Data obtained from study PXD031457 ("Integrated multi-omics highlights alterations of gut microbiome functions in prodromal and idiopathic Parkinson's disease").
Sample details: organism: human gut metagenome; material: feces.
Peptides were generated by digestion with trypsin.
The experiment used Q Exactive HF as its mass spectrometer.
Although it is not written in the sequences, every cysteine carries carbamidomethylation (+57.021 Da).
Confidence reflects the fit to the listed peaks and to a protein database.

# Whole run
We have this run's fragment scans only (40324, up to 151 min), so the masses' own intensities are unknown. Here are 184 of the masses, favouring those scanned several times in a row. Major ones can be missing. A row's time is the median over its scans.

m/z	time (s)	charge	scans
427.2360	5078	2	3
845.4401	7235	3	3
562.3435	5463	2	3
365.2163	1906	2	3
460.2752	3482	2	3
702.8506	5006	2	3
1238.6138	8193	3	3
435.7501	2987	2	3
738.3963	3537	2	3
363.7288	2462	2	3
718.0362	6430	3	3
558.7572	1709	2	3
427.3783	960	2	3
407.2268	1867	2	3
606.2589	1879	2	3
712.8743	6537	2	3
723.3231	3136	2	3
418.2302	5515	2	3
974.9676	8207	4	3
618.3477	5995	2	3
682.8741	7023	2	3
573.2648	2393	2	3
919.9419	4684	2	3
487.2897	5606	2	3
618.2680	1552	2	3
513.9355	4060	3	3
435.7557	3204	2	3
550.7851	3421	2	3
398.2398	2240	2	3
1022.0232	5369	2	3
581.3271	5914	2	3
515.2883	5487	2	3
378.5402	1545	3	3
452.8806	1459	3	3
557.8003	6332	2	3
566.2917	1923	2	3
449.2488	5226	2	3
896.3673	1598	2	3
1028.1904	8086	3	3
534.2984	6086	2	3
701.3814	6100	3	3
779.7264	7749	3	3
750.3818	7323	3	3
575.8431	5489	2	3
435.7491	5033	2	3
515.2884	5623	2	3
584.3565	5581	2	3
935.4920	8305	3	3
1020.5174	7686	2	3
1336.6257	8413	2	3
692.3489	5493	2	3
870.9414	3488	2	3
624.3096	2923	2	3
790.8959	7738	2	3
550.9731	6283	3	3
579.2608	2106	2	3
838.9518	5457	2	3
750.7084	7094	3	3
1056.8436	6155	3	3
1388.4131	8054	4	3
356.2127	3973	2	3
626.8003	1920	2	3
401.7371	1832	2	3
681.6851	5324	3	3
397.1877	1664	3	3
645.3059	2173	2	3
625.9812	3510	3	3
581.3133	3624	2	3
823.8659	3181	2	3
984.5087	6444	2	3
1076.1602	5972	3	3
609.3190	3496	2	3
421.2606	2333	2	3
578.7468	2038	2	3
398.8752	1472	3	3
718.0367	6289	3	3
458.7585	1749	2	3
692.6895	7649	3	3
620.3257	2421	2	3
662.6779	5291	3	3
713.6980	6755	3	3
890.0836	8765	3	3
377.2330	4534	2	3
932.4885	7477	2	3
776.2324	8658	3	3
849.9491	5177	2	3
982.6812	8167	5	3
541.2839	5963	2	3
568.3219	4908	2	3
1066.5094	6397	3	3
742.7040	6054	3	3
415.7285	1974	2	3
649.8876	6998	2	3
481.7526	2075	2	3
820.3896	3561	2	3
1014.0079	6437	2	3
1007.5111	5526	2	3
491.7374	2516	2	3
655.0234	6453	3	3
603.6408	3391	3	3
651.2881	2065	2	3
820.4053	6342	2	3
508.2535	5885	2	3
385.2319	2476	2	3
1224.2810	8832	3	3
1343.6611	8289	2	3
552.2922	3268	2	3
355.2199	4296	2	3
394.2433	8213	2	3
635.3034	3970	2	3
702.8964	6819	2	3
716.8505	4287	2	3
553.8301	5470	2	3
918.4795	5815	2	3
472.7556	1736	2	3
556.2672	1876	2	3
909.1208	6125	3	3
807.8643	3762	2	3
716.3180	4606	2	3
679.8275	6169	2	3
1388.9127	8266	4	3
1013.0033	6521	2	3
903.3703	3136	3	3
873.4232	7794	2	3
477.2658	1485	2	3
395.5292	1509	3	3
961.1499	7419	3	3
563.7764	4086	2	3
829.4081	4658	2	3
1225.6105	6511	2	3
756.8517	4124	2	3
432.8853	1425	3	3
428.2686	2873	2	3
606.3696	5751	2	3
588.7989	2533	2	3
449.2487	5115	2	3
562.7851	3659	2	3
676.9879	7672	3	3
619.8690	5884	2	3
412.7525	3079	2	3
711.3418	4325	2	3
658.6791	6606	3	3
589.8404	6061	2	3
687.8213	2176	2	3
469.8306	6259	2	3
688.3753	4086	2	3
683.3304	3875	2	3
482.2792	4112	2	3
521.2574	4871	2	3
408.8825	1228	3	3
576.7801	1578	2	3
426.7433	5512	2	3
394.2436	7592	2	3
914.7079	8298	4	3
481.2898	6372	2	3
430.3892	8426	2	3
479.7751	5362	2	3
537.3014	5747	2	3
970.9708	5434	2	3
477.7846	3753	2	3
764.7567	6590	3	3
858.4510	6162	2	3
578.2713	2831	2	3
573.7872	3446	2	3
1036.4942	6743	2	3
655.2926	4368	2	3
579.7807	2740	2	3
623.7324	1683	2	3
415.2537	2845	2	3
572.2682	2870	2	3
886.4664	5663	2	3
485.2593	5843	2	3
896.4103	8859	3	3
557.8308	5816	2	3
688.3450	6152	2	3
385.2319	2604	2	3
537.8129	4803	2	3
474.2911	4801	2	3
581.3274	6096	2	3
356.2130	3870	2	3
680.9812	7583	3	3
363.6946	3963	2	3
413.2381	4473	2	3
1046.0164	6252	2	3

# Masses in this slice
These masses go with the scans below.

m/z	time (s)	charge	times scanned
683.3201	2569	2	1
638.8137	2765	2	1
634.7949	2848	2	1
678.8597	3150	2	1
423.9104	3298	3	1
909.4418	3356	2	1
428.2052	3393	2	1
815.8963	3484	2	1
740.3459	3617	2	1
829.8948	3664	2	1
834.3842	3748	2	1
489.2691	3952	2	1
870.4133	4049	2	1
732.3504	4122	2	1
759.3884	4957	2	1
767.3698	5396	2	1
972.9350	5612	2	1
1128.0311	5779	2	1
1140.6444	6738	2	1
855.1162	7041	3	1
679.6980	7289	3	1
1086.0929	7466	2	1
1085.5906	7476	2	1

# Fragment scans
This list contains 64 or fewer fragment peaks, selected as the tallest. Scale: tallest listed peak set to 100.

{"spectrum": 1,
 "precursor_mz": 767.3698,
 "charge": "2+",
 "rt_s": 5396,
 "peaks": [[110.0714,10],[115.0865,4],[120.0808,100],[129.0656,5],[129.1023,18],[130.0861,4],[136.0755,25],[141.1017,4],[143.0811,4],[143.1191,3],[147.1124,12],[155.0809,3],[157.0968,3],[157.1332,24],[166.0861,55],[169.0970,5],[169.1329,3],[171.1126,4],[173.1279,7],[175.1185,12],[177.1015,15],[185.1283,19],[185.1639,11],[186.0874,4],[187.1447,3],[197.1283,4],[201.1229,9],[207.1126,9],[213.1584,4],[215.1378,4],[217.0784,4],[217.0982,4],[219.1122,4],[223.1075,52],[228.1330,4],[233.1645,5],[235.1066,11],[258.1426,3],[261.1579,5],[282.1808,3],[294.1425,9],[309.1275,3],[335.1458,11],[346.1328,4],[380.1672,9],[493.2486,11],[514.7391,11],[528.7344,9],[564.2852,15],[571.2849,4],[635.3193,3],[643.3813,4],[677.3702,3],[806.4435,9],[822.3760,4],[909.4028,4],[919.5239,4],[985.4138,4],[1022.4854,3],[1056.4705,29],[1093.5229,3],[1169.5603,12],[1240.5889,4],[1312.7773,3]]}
Fragment annotation: immonium F 120.08, y1 166.09, y2 223.11, b10 1056.47, int AI-CO 157.13, int AI 185.13, b11 1169.56, b2 235.11, immonium H 110.07, a2 207.11, int GHNA 380.17, y3 294.14, b10++ 528.73, int AG 129.07, int AA 143.08, b2-H2O 217.10, b12 1240.59, b9 985.41, int IG 171.11, b3-H2O 346.13, int NA 186.09, int SE 217.08, int AA-CO 115.09, int IG-CO 143.12, int GHN 309.13
Interpretation: FSEEAIGHNALAAGF [confident, 99%]

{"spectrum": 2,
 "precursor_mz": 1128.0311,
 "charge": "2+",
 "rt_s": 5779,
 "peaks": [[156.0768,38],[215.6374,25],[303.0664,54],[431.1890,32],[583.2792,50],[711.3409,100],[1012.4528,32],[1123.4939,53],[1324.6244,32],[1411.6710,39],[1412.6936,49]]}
Fragment annotation: y7 711.34, y11-NH3 1123.49, y5 583.28, y14 M+1 1412.69, y14 1411.67, y1 156.08, b5 431.19, y10 1012.45, y13 1324.62
Interpretation: ASSNAQDGISAIQTAEGALNEAH [probable, 90%]

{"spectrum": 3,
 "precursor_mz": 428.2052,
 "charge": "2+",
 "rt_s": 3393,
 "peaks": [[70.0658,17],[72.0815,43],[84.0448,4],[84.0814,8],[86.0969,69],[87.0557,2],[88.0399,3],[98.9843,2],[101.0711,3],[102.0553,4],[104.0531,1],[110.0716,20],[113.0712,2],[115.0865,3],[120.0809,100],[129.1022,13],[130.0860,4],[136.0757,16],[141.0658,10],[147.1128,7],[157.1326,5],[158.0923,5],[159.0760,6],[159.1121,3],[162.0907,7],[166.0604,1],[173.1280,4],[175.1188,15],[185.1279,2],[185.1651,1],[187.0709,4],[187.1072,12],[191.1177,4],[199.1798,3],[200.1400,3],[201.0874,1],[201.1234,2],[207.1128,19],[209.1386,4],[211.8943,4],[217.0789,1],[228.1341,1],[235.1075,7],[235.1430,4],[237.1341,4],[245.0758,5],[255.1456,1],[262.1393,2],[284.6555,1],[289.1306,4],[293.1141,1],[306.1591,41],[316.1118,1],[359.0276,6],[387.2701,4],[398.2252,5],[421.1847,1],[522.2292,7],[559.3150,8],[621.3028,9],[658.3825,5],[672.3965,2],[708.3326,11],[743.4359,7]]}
Fragment annotation: immonium F 120.08, immonium V 72.08, y2 306.16, a2 207.11, y1 175.12, int SV 187.11, y6 708.33, y5 621.30, y4 522.23, b2 235.11, y1-NH3 158.09, y2-NH3 289.13, int VT-CO 173.13, immonium D 88.04, int SV-CO 159.11, int VT 201.12, immonium M 104.05, int TD 217.08, y3 421.18
Interpretation: FSVTDMR [confident, 99%]

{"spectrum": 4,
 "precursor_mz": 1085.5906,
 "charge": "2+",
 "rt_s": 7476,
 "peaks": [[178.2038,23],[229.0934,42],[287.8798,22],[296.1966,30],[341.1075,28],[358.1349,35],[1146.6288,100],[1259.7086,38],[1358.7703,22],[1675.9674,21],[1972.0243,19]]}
Fragment annotation: y10 1146.63, b2 229.09, y11 1259.71, b3 358.13, int PVV 296.20, b3-NH3 341.11, y12 1358.77
Interpretation: NNELNNLVLPVVVSEEFLK [probable, 90%]

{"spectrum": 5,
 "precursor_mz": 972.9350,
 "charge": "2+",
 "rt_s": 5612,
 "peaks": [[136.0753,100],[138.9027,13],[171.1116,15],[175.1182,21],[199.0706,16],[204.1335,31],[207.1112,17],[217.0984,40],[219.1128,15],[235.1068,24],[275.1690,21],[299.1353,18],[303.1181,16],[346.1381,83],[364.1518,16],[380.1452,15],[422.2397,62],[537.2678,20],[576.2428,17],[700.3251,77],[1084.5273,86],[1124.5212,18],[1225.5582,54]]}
Fragment annotation: immonium Y 136.08, y10 1084.53, b3-H2O 346.14, y6 700.33, y4 422.24, b2-H2O 217.10, y2 204.13, b2 235.11, y3 275.17, y5 537.27, int NPS 299.14, a2 207.11, b3 364.15, int FA 219.11, int SEY 380.15
Interpretation: FSEYYGNPSSIYDFAGK [confident, 99%]

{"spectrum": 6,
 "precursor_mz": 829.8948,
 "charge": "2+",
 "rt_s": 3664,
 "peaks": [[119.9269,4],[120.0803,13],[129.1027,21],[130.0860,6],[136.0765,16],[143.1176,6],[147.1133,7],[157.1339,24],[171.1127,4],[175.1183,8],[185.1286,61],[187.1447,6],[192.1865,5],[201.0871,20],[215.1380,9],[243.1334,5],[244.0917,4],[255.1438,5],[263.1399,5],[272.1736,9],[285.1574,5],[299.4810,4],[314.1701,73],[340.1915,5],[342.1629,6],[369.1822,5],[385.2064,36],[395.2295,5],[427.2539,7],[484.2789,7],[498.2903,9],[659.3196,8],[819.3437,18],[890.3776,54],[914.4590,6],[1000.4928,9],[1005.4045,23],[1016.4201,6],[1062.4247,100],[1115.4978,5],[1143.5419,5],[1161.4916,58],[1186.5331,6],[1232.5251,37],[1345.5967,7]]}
Fragment annotation: y10 1062.42, b3 314.17, b2 185.13, y11 1161.49, y8 890.38, y12 1232.53, int AELA 385.21, a2 157.13, y9 1005.40, int AE 201.09, y7 819.34, y2 272.17, int EL-CO 215.14, b5 498.29, y1 175.12, b4 427.25, int AV-CO 143.12, y3-NH3 369.18, int EL 243.13, y2-NH3 255.14, int GDA 244.09, int AV 171.11
Interpretation: IAELAVGDACTGS(+27.99)NPR [possible, 55%]; or IAELAVGDACT(+27.99)GSNPR [unlikely, 35%]

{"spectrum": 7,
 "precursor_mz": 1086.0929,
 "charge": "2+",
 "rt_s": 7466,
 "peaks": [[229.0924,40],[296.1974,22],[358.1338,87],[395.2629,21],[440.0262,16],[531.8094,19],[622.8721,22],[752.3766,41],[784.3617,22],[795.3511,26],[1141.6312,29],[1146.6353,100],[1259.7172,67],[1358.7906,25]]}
Fragment annotation: y10 1146.64, b3 358.13, y11 1259.72, y6 752.38, b2 229.09, y12 1358.79, int PVV 296.20, int PVVV 395.26
Interpretation: NNELNNLVLPVVVSEEFLK picked at isotope +1 [probable, 90%]

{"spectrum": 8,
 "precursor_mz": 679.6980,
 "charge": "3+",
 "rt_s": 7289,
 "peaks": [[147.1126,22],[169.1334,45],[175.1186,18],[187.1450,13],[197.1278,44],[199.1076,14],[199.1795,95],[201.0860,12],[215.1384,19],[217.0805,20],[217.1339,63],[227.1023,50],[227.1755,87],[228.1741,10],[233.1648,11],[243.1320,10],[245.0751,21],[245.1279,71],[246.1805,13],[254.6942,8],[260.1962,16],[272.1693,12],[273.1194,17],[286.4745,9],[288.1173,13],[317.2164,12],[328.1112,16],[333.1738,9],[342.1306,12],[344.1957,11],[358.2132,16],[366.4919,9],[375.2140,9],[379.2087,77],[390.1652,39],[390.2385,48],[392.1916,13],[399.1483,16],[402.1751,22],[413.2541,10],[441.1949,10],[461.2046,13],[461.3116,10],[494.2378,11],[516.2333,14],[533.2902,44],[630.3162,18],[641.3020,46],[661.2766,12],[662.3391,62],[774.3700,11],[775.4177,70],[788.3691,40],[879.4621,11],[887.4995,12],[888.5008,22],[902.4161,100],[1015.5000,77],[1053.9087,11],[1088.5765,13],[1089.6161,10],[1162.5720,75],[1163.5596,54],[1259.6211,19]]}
Fragment annotation: a2 199.18, b2 227.18, y7-H2O++ 379.21, y7 775.42, y6 662.34, b3 390.24, y5 533.29, int PEY 390.17, y1 147.11, y8 888.50, y10 1088.58, int SEA 288.12, y2 246.18, int PEYA 461.20, y3 317.22, int PEYAAE 661.28, y2-H2O 228.17
Interpretation: ILYVPEYAAELIESEAVK [confident, 99%]

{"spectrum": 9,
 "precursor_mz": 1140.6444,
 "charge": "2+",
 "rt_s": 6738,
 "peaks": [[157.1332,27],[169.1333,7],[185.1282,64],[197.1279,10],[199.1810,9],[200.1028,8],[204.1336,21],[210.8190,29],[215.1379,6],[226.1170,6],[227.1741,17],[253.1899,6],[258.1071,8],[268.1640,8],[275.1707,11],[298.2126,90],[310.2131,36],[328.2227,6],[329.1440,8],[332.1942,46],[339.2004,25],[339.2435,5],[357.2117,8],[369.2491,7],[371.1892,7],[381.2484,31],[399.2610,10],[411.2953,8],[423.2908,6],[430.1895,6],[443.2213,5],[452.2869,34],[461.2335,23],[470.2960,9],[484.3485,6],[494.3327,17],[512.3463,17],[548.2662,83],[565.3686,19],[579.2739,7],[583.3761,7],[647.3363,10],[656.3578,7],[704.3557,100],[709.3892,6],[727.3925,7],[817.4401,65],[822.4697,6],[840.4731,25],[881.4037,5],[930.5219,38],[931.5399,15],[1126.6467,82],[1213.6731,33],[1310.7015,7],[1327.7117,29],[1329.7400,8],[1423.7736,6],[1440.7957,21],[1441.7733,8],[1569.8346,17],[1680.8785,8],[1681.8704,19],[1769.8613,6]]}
Fragment annotation: y8 704.36, b3 298.21, y6 548.27, y12 1126.65, y9 817.44, b2 185.13, y4 332.19, y10 930.52, int PVI 310.21, y13 1213.67, y14 1327.71, a2 157.13, b8 840.47, y5 461.23, y2 204.13, y15 1440.80, b6-H2O 565.37, b5 512.35, b5-H2O 494.33, int IL 227.17, y16 1569.83, y10 M+1 931.54, y3 275.17, int PV 197.13, y7 647.34, int LLTA 399.26, int IL-CO 199.18, b4 411.30, y17-NH3 1680.88, int QE 258.11, int AQ 200.10, int LGVS 357.21, int AQE 329.14, y14-NH3 1310.70, int QEL 371.19, int PV-CO 169.13, b6 583.38, a5 484.35, int PVIL 423.29, b8-H2O 822.47, int LT 215.14, int TAQE 430.19, int LLT 328.22, y15-NH3 1423.77, y5-H2O 443.22
Interpretation: AILLTAQELNSPVILGVSEGAGK [confident, 99%]

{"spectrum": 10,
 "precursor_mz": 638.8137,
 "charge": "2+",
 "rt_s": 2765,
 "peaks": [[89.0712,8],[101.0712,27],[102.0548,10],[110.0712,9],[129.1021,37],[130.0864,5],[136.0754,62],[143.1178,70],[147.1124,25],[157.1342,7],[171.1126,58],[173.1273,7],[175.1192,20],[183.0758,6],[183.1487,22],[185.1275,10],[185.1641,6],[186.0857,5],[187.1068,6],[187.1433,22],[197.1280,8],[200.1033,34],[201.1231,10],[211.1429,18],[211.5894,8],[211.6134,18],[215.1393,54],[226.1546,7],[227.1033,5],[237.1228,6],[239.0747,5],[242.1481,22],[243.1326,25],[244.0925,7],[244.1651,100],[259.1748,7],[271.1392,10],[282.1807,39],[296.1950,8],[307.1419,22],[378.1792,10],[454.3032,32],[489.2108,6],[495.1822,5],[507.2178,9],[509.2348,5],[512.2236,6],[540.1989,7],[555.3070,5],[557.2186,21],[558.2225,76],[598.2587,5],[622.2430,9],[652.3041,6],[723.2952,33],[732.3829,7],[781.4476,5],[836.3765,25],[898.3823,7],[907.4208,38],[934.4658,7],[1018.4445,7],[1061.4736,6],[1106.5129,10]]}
Fragment annotation: a2 143.12, b2 171.11, y8 907.42, y1-H2O 129.10, y6 723.30, immonium Q 101.07, y1 147.11, y7 836.38, b3 242.15, y2 307.14, y3 378.18, int AQA 271.14, immonium E 102.05, y10 1106.51, y4 507.22, y5 622.24, y9-NH3 1018.44, y4-H2O 489.21, y1-NH3 130.09, y9-H2O++ 509.23
Interpretation: AVAQAITDEACK [confident, 99%]

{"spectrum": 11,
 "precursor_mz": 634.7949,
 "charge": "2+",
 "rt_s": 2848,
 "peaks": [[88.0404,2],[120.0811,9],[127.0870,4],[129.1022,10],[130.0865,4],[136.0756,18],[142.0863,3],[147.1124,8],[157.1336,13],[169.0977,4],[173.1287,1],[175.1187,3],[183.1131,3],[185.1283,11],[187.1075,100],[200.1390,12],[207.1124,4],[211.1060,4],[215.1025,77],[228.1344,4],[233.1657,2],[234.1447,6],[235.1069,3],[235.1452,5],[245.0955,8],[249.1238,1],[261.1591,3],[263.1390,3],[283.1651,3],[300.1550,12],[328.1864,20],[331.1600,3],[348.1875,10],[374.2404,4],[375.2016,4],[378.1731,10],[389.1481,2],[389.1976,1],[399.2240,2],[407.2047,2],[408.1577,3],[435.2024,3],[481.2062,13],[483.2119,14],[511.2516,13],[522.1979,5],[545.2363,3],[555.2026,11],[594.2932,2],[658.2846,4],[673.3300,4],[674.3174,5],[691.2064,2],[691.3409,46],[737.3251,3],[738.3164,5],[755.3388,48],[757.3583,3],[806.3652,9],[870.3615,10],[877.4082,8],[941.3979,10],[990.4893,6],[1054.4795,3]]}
Fragment annotation: a2 187.11, b2 215.10, y6 755.34, y6-CH4SO 691.34, b3 328.19, immonium Y 136.08, int LA-CO 157.13, y4 511.25, int LAD 300.16, int LA 185.13, y7 870.36, y3 348.19, y6++ 378.17, y1-H2O 129.10, y8 941.40, y7-CH4SO 806.37, int PM(+15.99) 245.10, y1 147.11, y8-CH4SO 877.41, y9-CH4SO 990.49, y2 234.14, int PM(+15.99)YN 522.20, y6-NH3 738.32, y5 658.28, y1-NH3 130.09, y9 1054.48, int PM(+15.99)Y 408.16, y6-H2O 737.33, y3-NH3 331.16, y5-CH4SO 594.29, a1 88.04, b4 399.22
Interpretation: DVLADPM(+15.99)YNSK [confident, 99%]

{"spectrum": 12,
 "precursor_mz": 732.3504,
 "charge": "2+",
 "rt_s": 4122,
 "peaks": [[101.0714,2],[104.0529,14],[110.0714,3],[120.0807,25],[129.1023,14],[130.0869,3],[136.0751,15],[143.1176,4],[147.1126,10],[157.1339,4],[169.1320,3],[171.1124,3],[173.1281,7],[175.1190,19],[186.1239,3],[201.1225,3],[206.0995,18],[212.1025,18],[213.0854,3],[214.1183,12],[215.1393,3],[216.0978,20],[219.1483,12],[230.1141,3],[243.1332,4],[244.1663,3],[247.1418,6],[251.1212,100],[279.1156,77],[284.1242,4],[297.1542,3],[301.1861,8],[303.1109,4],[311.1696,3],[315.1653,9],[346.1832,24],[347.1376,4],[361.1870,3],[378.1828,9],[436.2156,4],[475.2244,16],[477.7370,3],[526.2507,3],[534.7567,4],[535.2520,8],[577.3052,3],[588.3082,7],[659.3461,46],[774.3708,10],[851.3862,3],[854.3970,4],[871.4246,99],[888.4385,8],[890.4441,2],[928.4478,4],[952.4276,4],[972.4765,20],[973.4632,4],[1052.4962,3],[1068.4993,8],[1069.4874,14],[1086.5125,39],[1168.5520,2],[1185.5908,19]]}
Fragment annotation: a2 251.12, y8 871.42, b2 279.12, y6 659.35, y10 1086.51, immonium F 120.08, y3 346.18, y9 972.48, int NT 216.10, y11 1185.59, y1 175.12, y4 475.22, immonium M 104.05, y10-NH3 1069.49, int VN 214.12, int FV-CO 219.15, y7 774.37, int VNT 315.17, b3 378.18, y10-H2O 1068.50, y10-NH3++ 535.25, y5 588.31, int FV 247.14, int IE 243.13, int PDA 284.12, y8++ 436.22, y8-NH3 854.40, y10-H2O++ 534.76, y9-H2O++ 477.74, int PDAIE 526.25, int IE-CO 215.14, int VNT-H2O 297.15, int PD 213.09, int VN-CO 186.12, int FVN 361.19, y11-NH3 1168.55
Interpretation: MFVNTPDAIEGNR [confident, 99%]

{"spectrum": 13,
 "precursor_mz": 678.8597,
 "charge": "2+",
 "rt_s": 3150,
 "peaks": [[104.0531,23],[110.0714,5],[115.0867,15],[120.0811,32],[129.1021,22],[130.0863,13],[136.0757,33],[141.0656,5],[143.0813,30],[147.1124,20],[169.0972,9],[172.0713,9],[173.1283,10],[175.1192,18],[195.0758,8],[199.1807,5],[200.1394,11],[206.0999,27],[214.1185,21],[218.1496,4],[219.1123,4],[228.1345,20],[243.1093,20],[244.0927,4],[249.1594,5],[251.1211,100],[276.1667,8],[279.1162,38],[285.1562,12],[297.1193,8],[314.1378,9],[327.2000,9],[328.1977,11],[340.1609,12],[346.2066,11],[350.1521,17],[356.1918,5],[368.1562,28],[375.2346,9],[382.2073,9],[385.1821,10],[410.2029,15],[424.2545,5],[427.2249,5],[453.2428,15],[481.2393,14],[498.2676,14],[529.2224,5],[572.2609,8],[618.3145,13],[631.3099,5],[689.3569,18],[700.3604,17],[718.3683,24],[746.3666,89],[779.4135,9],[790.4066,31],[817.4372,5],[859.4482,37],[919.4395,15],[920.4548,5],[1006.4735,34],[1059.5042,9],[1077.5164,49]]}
Fragment annotation: y8 746.37, y9 859.45, b2 143.08, b5-NH3 368.16, y1-H2O 129.10, b3 214.12, y1 147.11, int AGN 243.11, a2 115.09, b6 498.27, b6-NH3 481.24, y1-NH3 130.09, int GNI 285.16, y4 346.21, y2-H2O 200.14, y4-H2O 328.20, b5 385.18, int AGNI 356.19, int PS(+27.99)STGA 529.22, y7-H2O 631.31, y2 218.15
Interpretation: AAAGNIIPS(+27.99)STGAAK [unlikely, 35%]; or AAAGNIIPSS(+27.99)TGAAK [unlikely, 35%]; or AAAGNIIPSST(+27.99)GAAK [unlikely, 20%]

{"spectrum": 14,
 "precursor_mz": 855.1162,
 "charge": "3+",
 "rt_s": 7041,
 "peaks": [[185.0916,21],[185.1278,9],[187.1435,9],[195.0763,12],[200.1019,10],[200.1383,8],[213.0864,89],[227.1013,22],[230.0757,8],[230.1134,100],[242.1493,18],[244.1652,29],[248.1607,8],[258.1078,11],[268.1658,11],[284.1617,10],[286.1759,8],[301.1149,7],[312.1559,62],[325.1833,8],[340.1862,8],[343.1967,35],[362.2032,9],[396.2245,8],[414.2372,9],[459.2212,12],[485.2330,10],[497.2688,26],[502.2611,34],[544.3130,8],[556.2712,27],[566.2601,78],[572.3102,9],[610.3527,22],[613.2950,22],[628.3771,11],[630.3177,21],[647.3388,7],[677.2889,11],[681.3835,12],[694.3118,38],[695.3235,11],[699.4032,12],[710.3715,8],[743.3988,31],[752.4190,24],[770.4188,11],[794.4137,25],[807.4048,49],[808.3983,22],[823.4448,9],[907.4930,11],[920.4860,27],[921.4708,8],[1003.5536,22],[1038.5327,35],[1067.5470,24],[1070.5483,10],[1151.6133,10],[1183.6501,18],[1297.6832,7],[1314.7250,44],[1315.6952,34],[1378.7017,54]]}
Fragment annotation: b2 230.11, b2-NH3 213.09, y5 566.26, int PDV 312.16, y12 1378.70, y7 807.40, y6 694.31, b3 343.20, y5-CH4SO 502.26, y7-CH4SO 743.40, y8 920.49, b5-H2O 497.27, y14-H2O++ 794.41, y9 1067.55, y9-CH4SO 1003.55, b6-H2O 610.35, y7 M+1 808.40, y6-CH4SO 630.32, int QI 242.15, b7 699.40, int PDVF 459.22, y6-NH3 677.29, y6 M+1 695.32, int AAD 258.11, int IAT-H2O 268.17, b11 1070.55, b4 414.24, int PDVFL 572.31, int IA 185.13, y3 362.20, int IAT 286.18, b4-H2O 396.22, int DN 230.08, b3-H2O 325.18, y2 248.16, int ADN 301.11
Interpretation: TQIATLAAADNLPDVFLLQGM(+15.99)NTK picked at isotope +2 [confident, 99%]

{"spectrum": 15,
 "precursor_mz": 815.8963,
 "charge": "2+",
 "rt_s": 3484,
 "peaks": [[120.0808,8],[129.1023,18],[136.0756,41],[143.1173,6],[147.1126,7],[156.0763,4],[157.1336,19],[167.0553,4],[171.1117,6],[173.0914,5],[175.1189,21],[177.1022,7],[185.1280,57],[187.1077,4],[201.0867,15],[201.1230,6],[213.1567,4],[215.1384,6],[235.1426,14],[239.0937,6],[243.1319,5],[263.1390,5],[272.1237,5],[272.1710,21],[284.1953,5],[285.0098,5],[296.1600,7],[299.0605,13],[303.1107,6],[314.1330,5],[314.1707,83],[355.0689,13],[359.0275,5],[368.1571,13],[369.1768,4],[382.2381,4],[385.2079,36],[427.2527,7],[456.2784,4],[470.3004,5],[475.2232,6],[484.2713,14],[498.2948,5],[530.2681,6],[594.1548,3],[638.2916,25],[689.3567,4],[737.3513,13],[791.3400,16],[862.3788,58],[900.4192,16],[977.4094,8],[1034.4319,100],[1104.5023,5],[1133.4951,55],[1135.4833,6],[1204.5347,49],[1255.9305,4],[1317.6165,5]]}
Fragment annotation: y10 1034.43, b3 314.17, y8 862.38, b2 185.13, y11 1133.50, y12 1204.53, int AELA 385.21, y2 272.17, y1 175.12, a2 157.13, y7 791.34, int AE 201.09, y9 977.41, b4 427.25, b3-H2O 296.16, y5 530.27, int EL-CO 215.14, int AV 171.11, int AV-CO 143.12, int VGD 272.12, int EL 243.13, a5 470.30, y13 1317.62, b5 498.29, int AE-CO 173.09, int LAV 284.20
Interpretation: IAELAVGDACTGSNPR [confident, 99%]

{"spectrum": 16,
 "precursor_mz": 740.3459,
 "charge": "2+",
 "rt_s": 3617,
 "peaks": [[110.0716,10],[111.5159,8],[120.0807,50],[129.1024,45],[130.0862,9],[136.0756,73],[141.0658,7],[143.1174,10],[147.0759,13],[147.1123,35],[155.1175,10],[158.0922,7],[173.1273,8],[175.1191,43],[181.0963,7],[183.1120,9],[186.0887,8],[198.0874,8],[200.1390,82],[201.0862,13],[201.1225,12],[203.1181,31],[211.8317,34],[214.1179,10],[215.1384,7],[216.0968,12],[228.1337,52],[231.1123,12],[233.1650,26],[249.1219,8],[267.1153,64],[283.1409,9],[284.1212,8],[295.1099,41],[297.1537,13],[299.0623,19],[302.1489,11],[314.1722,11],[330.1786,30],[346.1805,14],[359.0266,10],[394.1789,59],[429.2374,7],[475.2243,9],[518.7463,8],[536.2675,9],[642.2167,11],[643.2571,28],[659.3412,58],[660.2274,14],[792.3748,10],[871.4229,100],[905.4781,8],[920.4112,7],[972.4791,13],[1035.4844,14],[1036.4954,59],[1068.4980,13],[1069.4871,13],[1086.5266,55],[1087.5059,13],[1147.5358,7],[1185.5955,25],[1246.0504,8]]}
Against scan 12, the neutral mass is about 15.99 Da heavier. Shared peaks include scan 12's y1, y3, y4, y6, y8, y9, y10 and y11. Shifted by that mass: scan 12's b2 to 295.11, b3 to 394.18.
Fragment annotation: y8 871.42, a2 267.12, b3 394.18, y6 659.34, y10 1086.53, immonium F 120.08, y1 175.12, b2 295.11, y6++ 330.18, y11 1185.60, y3 346.18, y10-H2O 1068.50, y9 972.48, y10-NH3 1069.49, int NT 216.10, b2-CH4SO 231.11, int AIE 314.17, int VN 214.12, y4 475.22, int PDA 284.12, int NT-H2O 198.09, y1-NH3 158.09
Interpretation: M(+15.99)FVNTPDAIEGNR [confident, 99%]

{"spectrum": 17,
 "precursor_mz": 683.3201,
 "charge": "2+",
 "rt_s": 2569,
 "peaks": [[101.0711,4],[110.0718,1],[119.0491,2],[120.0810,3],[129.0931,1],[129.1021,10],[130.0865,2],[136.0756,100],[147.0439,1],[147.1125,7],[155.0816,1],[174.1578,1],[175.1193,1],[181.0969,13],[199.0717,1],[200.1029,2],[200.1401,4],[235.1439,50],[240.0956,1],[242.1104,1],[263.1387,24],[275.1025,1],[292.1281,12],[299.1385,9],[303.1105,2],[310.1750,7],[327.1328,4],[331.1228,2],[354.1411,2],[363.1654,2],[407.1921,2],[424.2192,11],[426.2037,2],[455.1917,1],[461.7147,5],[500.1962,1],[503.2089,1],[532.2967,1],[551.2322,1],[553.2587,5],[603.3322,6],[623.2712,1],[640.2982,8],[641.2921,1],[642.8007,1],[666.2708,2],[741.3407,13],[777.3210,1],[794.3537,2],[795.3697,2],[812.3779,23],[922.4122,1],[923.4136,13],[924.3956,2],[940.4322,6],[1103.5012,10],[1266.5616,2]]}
Fragment annotation: immonium Y 136.08, a2 235.14, b2 263.14, y7 812.38, y8-NH3 923.41, y6 741.34, int YQ 292.13, y3 424.22, y1-H2O 129.10, y9 1103.50, int YY-CO 299.14, y5 640.30, y2 310.18, y1 147.11, y8 940.43, y4 553.26, y8-H2O++ 461.71, immonium Q 101.07, int YY 327.13, y1-NH3 130.09, int SEN 331.12, int YQA 363.17, y3-NH3 407.19, int QA 200.10, b7-H2O 795.37, y10 1266.56, b3 426.20, y5-NH3 623.27, int YYQ 455.19, y5 M+1 641.29
Interpretation: VYYQATSENYK [confident, 99%]

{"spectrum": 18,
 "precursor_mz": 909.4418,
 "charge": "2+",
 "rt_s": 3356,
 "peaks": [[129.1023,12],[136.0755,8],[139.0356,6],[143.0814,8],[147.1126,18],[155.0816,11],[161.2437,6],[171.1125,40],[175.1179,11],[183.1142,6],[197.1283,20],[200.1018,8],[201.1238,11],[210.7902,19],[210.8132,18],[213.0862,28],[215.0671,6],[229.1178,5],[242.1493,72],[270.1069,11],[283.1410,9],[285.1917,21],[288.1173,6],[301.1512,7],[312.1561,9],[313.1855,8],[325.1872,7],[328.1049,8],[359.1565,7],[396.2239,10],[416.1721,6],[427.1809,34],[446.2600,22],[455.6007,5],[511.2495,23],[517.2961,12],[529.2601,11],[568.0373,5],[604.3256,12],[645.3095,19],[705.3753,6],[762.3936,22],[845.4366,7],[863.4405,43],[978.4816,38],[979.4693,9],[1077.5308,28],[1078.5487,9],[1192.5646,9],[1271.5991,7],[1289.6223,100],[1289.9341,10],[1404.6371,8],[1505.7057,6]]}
Fragment annotation: y13 1289.62, b3 242.15, y9 863.44, b2 171.11, y10 978.48, int DPDV 427.18, y11 1077.53, int DP 213.09, b6-H2O 511.25, y8 762.39, y4 446.26, a4 285.19, y13++ 645.31, y1 147.11, y6 604.33, y5 517.30, y1-H2O 129.10, int ATD-H2O 270.11, b6 529.26, b5-H2O 396.22, int PDV 312.16, y10 M+1 979.47, y11 M+1 1078.55, y12 1192.56, int GAA 200.10, int AA 143.08, b4 313.19, y14 1404.64, y13-H2O 1271.60, int AATD 359.16, y9-H2O 845.44, int GAAT 301.15, y15 1505.71, y7 705.38, int ATD 288.12
Interpretation: LGAATDPDVDTGTSAGLEK [confident, 99%]

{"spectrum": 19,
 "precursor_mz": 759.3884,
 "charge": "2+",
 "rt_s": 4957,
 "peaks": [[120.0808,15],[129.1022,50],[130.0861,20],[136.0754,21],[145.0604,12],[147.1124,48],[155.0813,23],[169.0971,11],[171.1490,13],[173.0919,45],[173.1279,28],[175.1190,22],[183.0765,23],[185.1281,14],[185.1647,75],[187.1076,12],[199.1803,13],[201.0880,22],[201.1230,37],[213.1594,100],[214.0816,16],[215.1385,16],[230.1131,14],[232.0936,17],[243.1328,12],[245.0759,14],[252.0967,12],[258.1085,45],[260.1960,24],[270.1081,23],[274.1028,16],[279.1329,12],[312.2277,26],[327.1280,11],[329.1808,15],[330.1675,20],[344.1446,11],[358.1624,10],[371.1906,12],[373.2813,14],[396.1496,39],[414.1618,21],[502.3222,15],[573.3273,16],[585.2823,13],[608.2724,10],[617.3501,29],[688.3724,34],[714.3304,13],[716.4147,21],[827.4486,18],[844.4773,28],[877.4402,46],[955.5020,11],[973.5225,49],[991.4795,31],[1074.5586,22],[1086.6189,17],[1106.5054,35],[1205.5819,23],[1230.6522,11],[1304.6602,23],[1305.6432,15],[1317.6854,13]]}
Fragment annotation: y1-H2O 129.10, y8 973.52, y1 147.11, a2 173.09, y5 617.35, y7 844.48, y2 260.20, b2-H2O 183.08, b3-H2O 270.11, b2 201.09, y6 716.41, b5-H2O 414.16, y1-NH3 130.09, int SLE 330.17, y7-NH3 827.45, int SGS 232.09, int SGS-H2O 214.08, y4 502.32, y3 373.28, y12 1317.69, int LEQ 371.19, y11 1230.65, y8-H2O 955.50, int VDE 344.14, b4-H2O 327.13, int DEI 358.16
Interpretation: EASGSLEQVDEIIK [confident, 99%]

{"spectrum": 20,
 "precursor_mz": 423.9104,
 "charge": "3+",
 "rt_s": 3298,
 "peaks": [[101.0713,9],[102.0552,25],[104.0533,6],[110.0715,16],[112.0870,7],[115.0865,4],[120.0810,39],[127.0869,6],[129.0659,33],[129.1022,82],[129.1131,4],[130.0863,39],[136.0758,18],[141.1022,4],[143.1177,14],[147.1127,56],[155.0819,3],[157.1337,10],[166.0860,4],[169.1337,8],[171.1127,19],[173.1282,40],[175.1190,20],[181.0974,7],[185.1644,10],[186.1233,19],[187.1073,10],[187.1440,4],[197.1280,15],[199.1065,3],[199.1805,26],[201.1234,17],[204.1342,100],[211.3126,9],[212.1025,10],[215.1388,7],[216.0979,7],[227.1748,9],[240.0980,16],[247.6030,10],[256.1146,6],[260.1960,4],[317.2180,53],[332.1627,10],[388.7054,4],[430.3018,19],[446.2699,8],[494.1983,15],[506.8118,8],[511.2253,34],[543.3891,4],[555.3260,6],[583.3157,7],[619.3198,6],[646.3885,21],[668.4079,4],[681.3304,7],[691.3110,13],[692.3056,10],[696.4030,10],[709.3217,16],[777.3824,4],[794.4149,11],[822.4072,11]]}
Fragment annotation: y2 204.13, y1-H2O 129.10, y1 147.11, y3 317.22, y1-NH3 130.09, b4-H2O 511.23, a1 102.06, y2-H2O 186.12, y4 430.30, b2-H2O 240.10, b6-H2O 709.32, b7-H2O 822.41, y2-NH3 187.11, immonium Q 101.07, y9++ 506.81, immonium R-NH3 112.09, b4-H2O++ 256.11, y5 543.39, immonium R 129.11
Interpretation: EQDRPTLIIGK [confident, 99%]

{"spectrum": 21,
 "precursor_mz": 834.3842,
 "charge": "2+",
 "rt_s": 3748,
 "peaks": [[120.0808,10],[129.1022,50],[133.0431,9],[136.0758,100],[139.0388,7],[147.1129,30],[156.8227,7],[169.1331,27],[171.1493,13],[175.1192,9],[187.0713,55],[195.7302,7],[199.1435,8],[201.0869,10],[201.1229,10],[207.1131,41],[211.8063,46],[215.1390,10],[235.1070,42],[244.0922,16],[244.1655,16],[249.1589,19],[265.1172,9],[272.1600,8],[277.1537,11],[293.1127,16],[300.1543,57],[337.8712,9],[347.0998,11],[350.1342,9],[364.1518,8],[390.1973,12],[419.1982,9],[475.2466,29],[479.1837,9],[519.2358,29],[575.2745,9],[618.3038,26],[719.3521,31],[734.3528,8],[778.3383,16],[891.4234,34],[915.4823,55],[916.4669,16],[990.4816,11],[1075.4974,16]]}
Fragment annotation: immonium Y 136.08, b3 300.15, b2 187.07, y8 915.48, y1-H2O 129.10, y6 719.35, y1 147.11, y4 519.24, y5 618.30, int LY-CO 249.16, int YE 293.11, int EN 244.09, y9 1075.50, y3 390.20, int LY 277.15, int VT 201.12, int YE-CO 265.12, immonium C(cam) 133.04, a3 272.16
Interpretation: GELYECPVTVENEK picked at isotope +1 [confident, 99%]

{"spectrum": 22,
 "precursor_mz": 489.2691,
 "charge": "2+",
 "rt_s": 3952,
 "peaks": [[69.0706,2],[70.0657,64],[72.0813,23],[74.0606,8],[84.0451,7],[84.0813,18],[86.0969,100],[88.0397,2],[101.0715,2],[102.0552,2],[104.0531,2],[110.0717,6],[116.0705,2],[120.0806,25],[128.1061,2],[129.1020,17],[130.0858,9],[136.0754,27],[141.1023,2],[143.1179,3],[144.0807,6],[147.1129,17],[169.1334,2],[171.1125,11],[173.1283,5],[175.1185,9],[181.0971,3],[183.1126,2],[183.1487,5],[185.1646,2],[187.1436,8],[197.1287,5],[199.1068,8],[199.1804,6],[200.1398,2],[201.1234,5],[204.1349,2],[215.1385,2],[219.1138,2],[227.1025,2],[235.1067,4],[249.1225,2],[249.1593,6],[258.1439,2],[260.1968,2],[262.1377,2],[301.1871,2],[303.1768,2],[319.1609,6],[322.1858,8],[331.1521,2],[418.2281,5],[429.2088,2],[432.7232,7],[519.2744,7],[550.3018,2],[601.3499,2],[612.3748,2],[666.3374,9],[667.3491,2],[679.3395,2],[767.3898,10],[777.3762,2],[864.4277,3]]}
Fragment annotation: immonium L/I 86.10, immonium P 70.07, immonium F 120.08, immonium V 72.08, immonium K-NH3 84.08, y1 147.11, y1-H2O 129.10, int PT-CO 171.11, y7 767.39, y6 666.34, y1-NH3 130.09, int PT 199.11, immonium T 74.06, y8++ 432.72, y5 519.27, y3 319.16, a2 183.15, int TV-CO 173.13, int TV 201.12, y4 418.23, y8 864.43, int PT-H2O 181.10, int TVG 258.14, immonium D 88.04, y2 262.14, y6 M+1 667.35, int TF 249.12, int TV-H2O 183.11
Interpretation: LPTFTVGDK [confident, 99%]

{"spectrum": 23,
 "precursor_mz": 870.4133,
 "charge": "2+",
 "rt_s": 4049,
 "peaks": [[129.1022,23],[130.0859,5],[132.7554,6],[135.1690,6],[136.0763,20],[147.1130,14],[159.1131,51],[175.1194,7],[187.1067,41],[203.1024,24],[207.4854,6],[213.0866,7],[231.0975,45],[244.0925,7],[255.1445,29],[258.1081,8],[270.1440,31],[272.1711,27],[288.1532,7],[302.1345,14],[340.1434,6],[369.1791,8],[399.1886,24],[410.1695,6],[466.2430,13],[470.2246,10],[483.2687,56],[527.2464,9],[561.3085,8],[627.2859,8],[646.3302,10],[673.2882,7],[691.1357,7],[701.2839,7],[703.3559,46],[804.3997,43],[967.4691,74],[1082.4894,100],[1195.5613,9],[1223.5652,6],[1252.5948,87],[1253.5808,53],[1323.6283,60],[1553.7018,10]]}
Fragment annotation: y9 1082.49, y11 1252.59, y8 967.47, y12 1323.63, y4 483.27, y11 M+1 1253.58, a2 159.11, y6 703.36, int TE 231.10, y7 804.40, b2 187.11, b3-H2O 270.14, y2-NH3 255.14, y2 272.17, int TE-CO 203.10, b4-H2O 399.19, immonium Y 136.08, int TEA 302.13, y4-NH3 466.24, y5 646.33, b5-H2O 470.22, y14 1553.70, y10 1195.56, b6-H2O 527.25, y3-NH3 369.18, int EAG 258.11, b3 288.15, y1 175.12, int TE-H2O 213.09
Interpretation: SVTEAGIDYTGYPNPR [confident, 99%]

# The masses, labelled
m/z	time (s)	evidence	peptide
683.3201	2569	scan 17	VYYQATSENYK
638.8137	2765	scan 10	AVAQAITDEACK
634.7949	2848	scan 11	DVLADPM(+15.99)YNSK
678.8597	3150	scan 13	AAAGNIIPS(+27.99)STGAAK (site uncertain)
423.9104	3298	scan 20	EQDRPTLIIGK
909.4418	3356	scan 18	LGAATDPDVDTGTSAGLEK
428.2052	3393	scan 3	FSVTDMR
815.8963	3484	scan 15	IAELAVGDACTGSNPR
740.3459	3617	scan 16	M(+15.99)FVNTPDAIEGNR
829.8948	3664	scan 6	IAELAVGDACTGS(+27.99)NPR (site uncertain)
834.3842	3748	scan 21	GELYECPVTVENEK picked at isotope +1
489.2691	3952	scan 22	LPTFTVGDK
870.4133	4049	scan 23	SVTEAGIDYTGYPNPR
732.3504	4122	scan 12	MFVNTPDAIEGNR
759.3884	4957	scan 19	EASGSLEQVDEIIK
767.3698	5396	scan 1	FSEEAIGHNALAAGF
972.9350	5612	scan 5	FSEYYGNPSSIYDFAGK
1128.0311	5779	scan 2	ASSNAQDGISAIQTAEGALNEAH
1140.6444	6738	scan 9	AILLTAQELNSPVILGVSEGAGK
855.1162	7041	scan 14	TQIATLAAADNLPDVFLLQGM(+15.99)NTK picked at isotope +2
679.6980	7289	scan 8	ILYVPEYAAELIESEAVK
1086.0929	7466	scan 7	NNELNNLVLPVVVSEEFLK picked at isotope +1
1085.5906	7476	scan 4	NNELNNLVLPVVVSEEFLK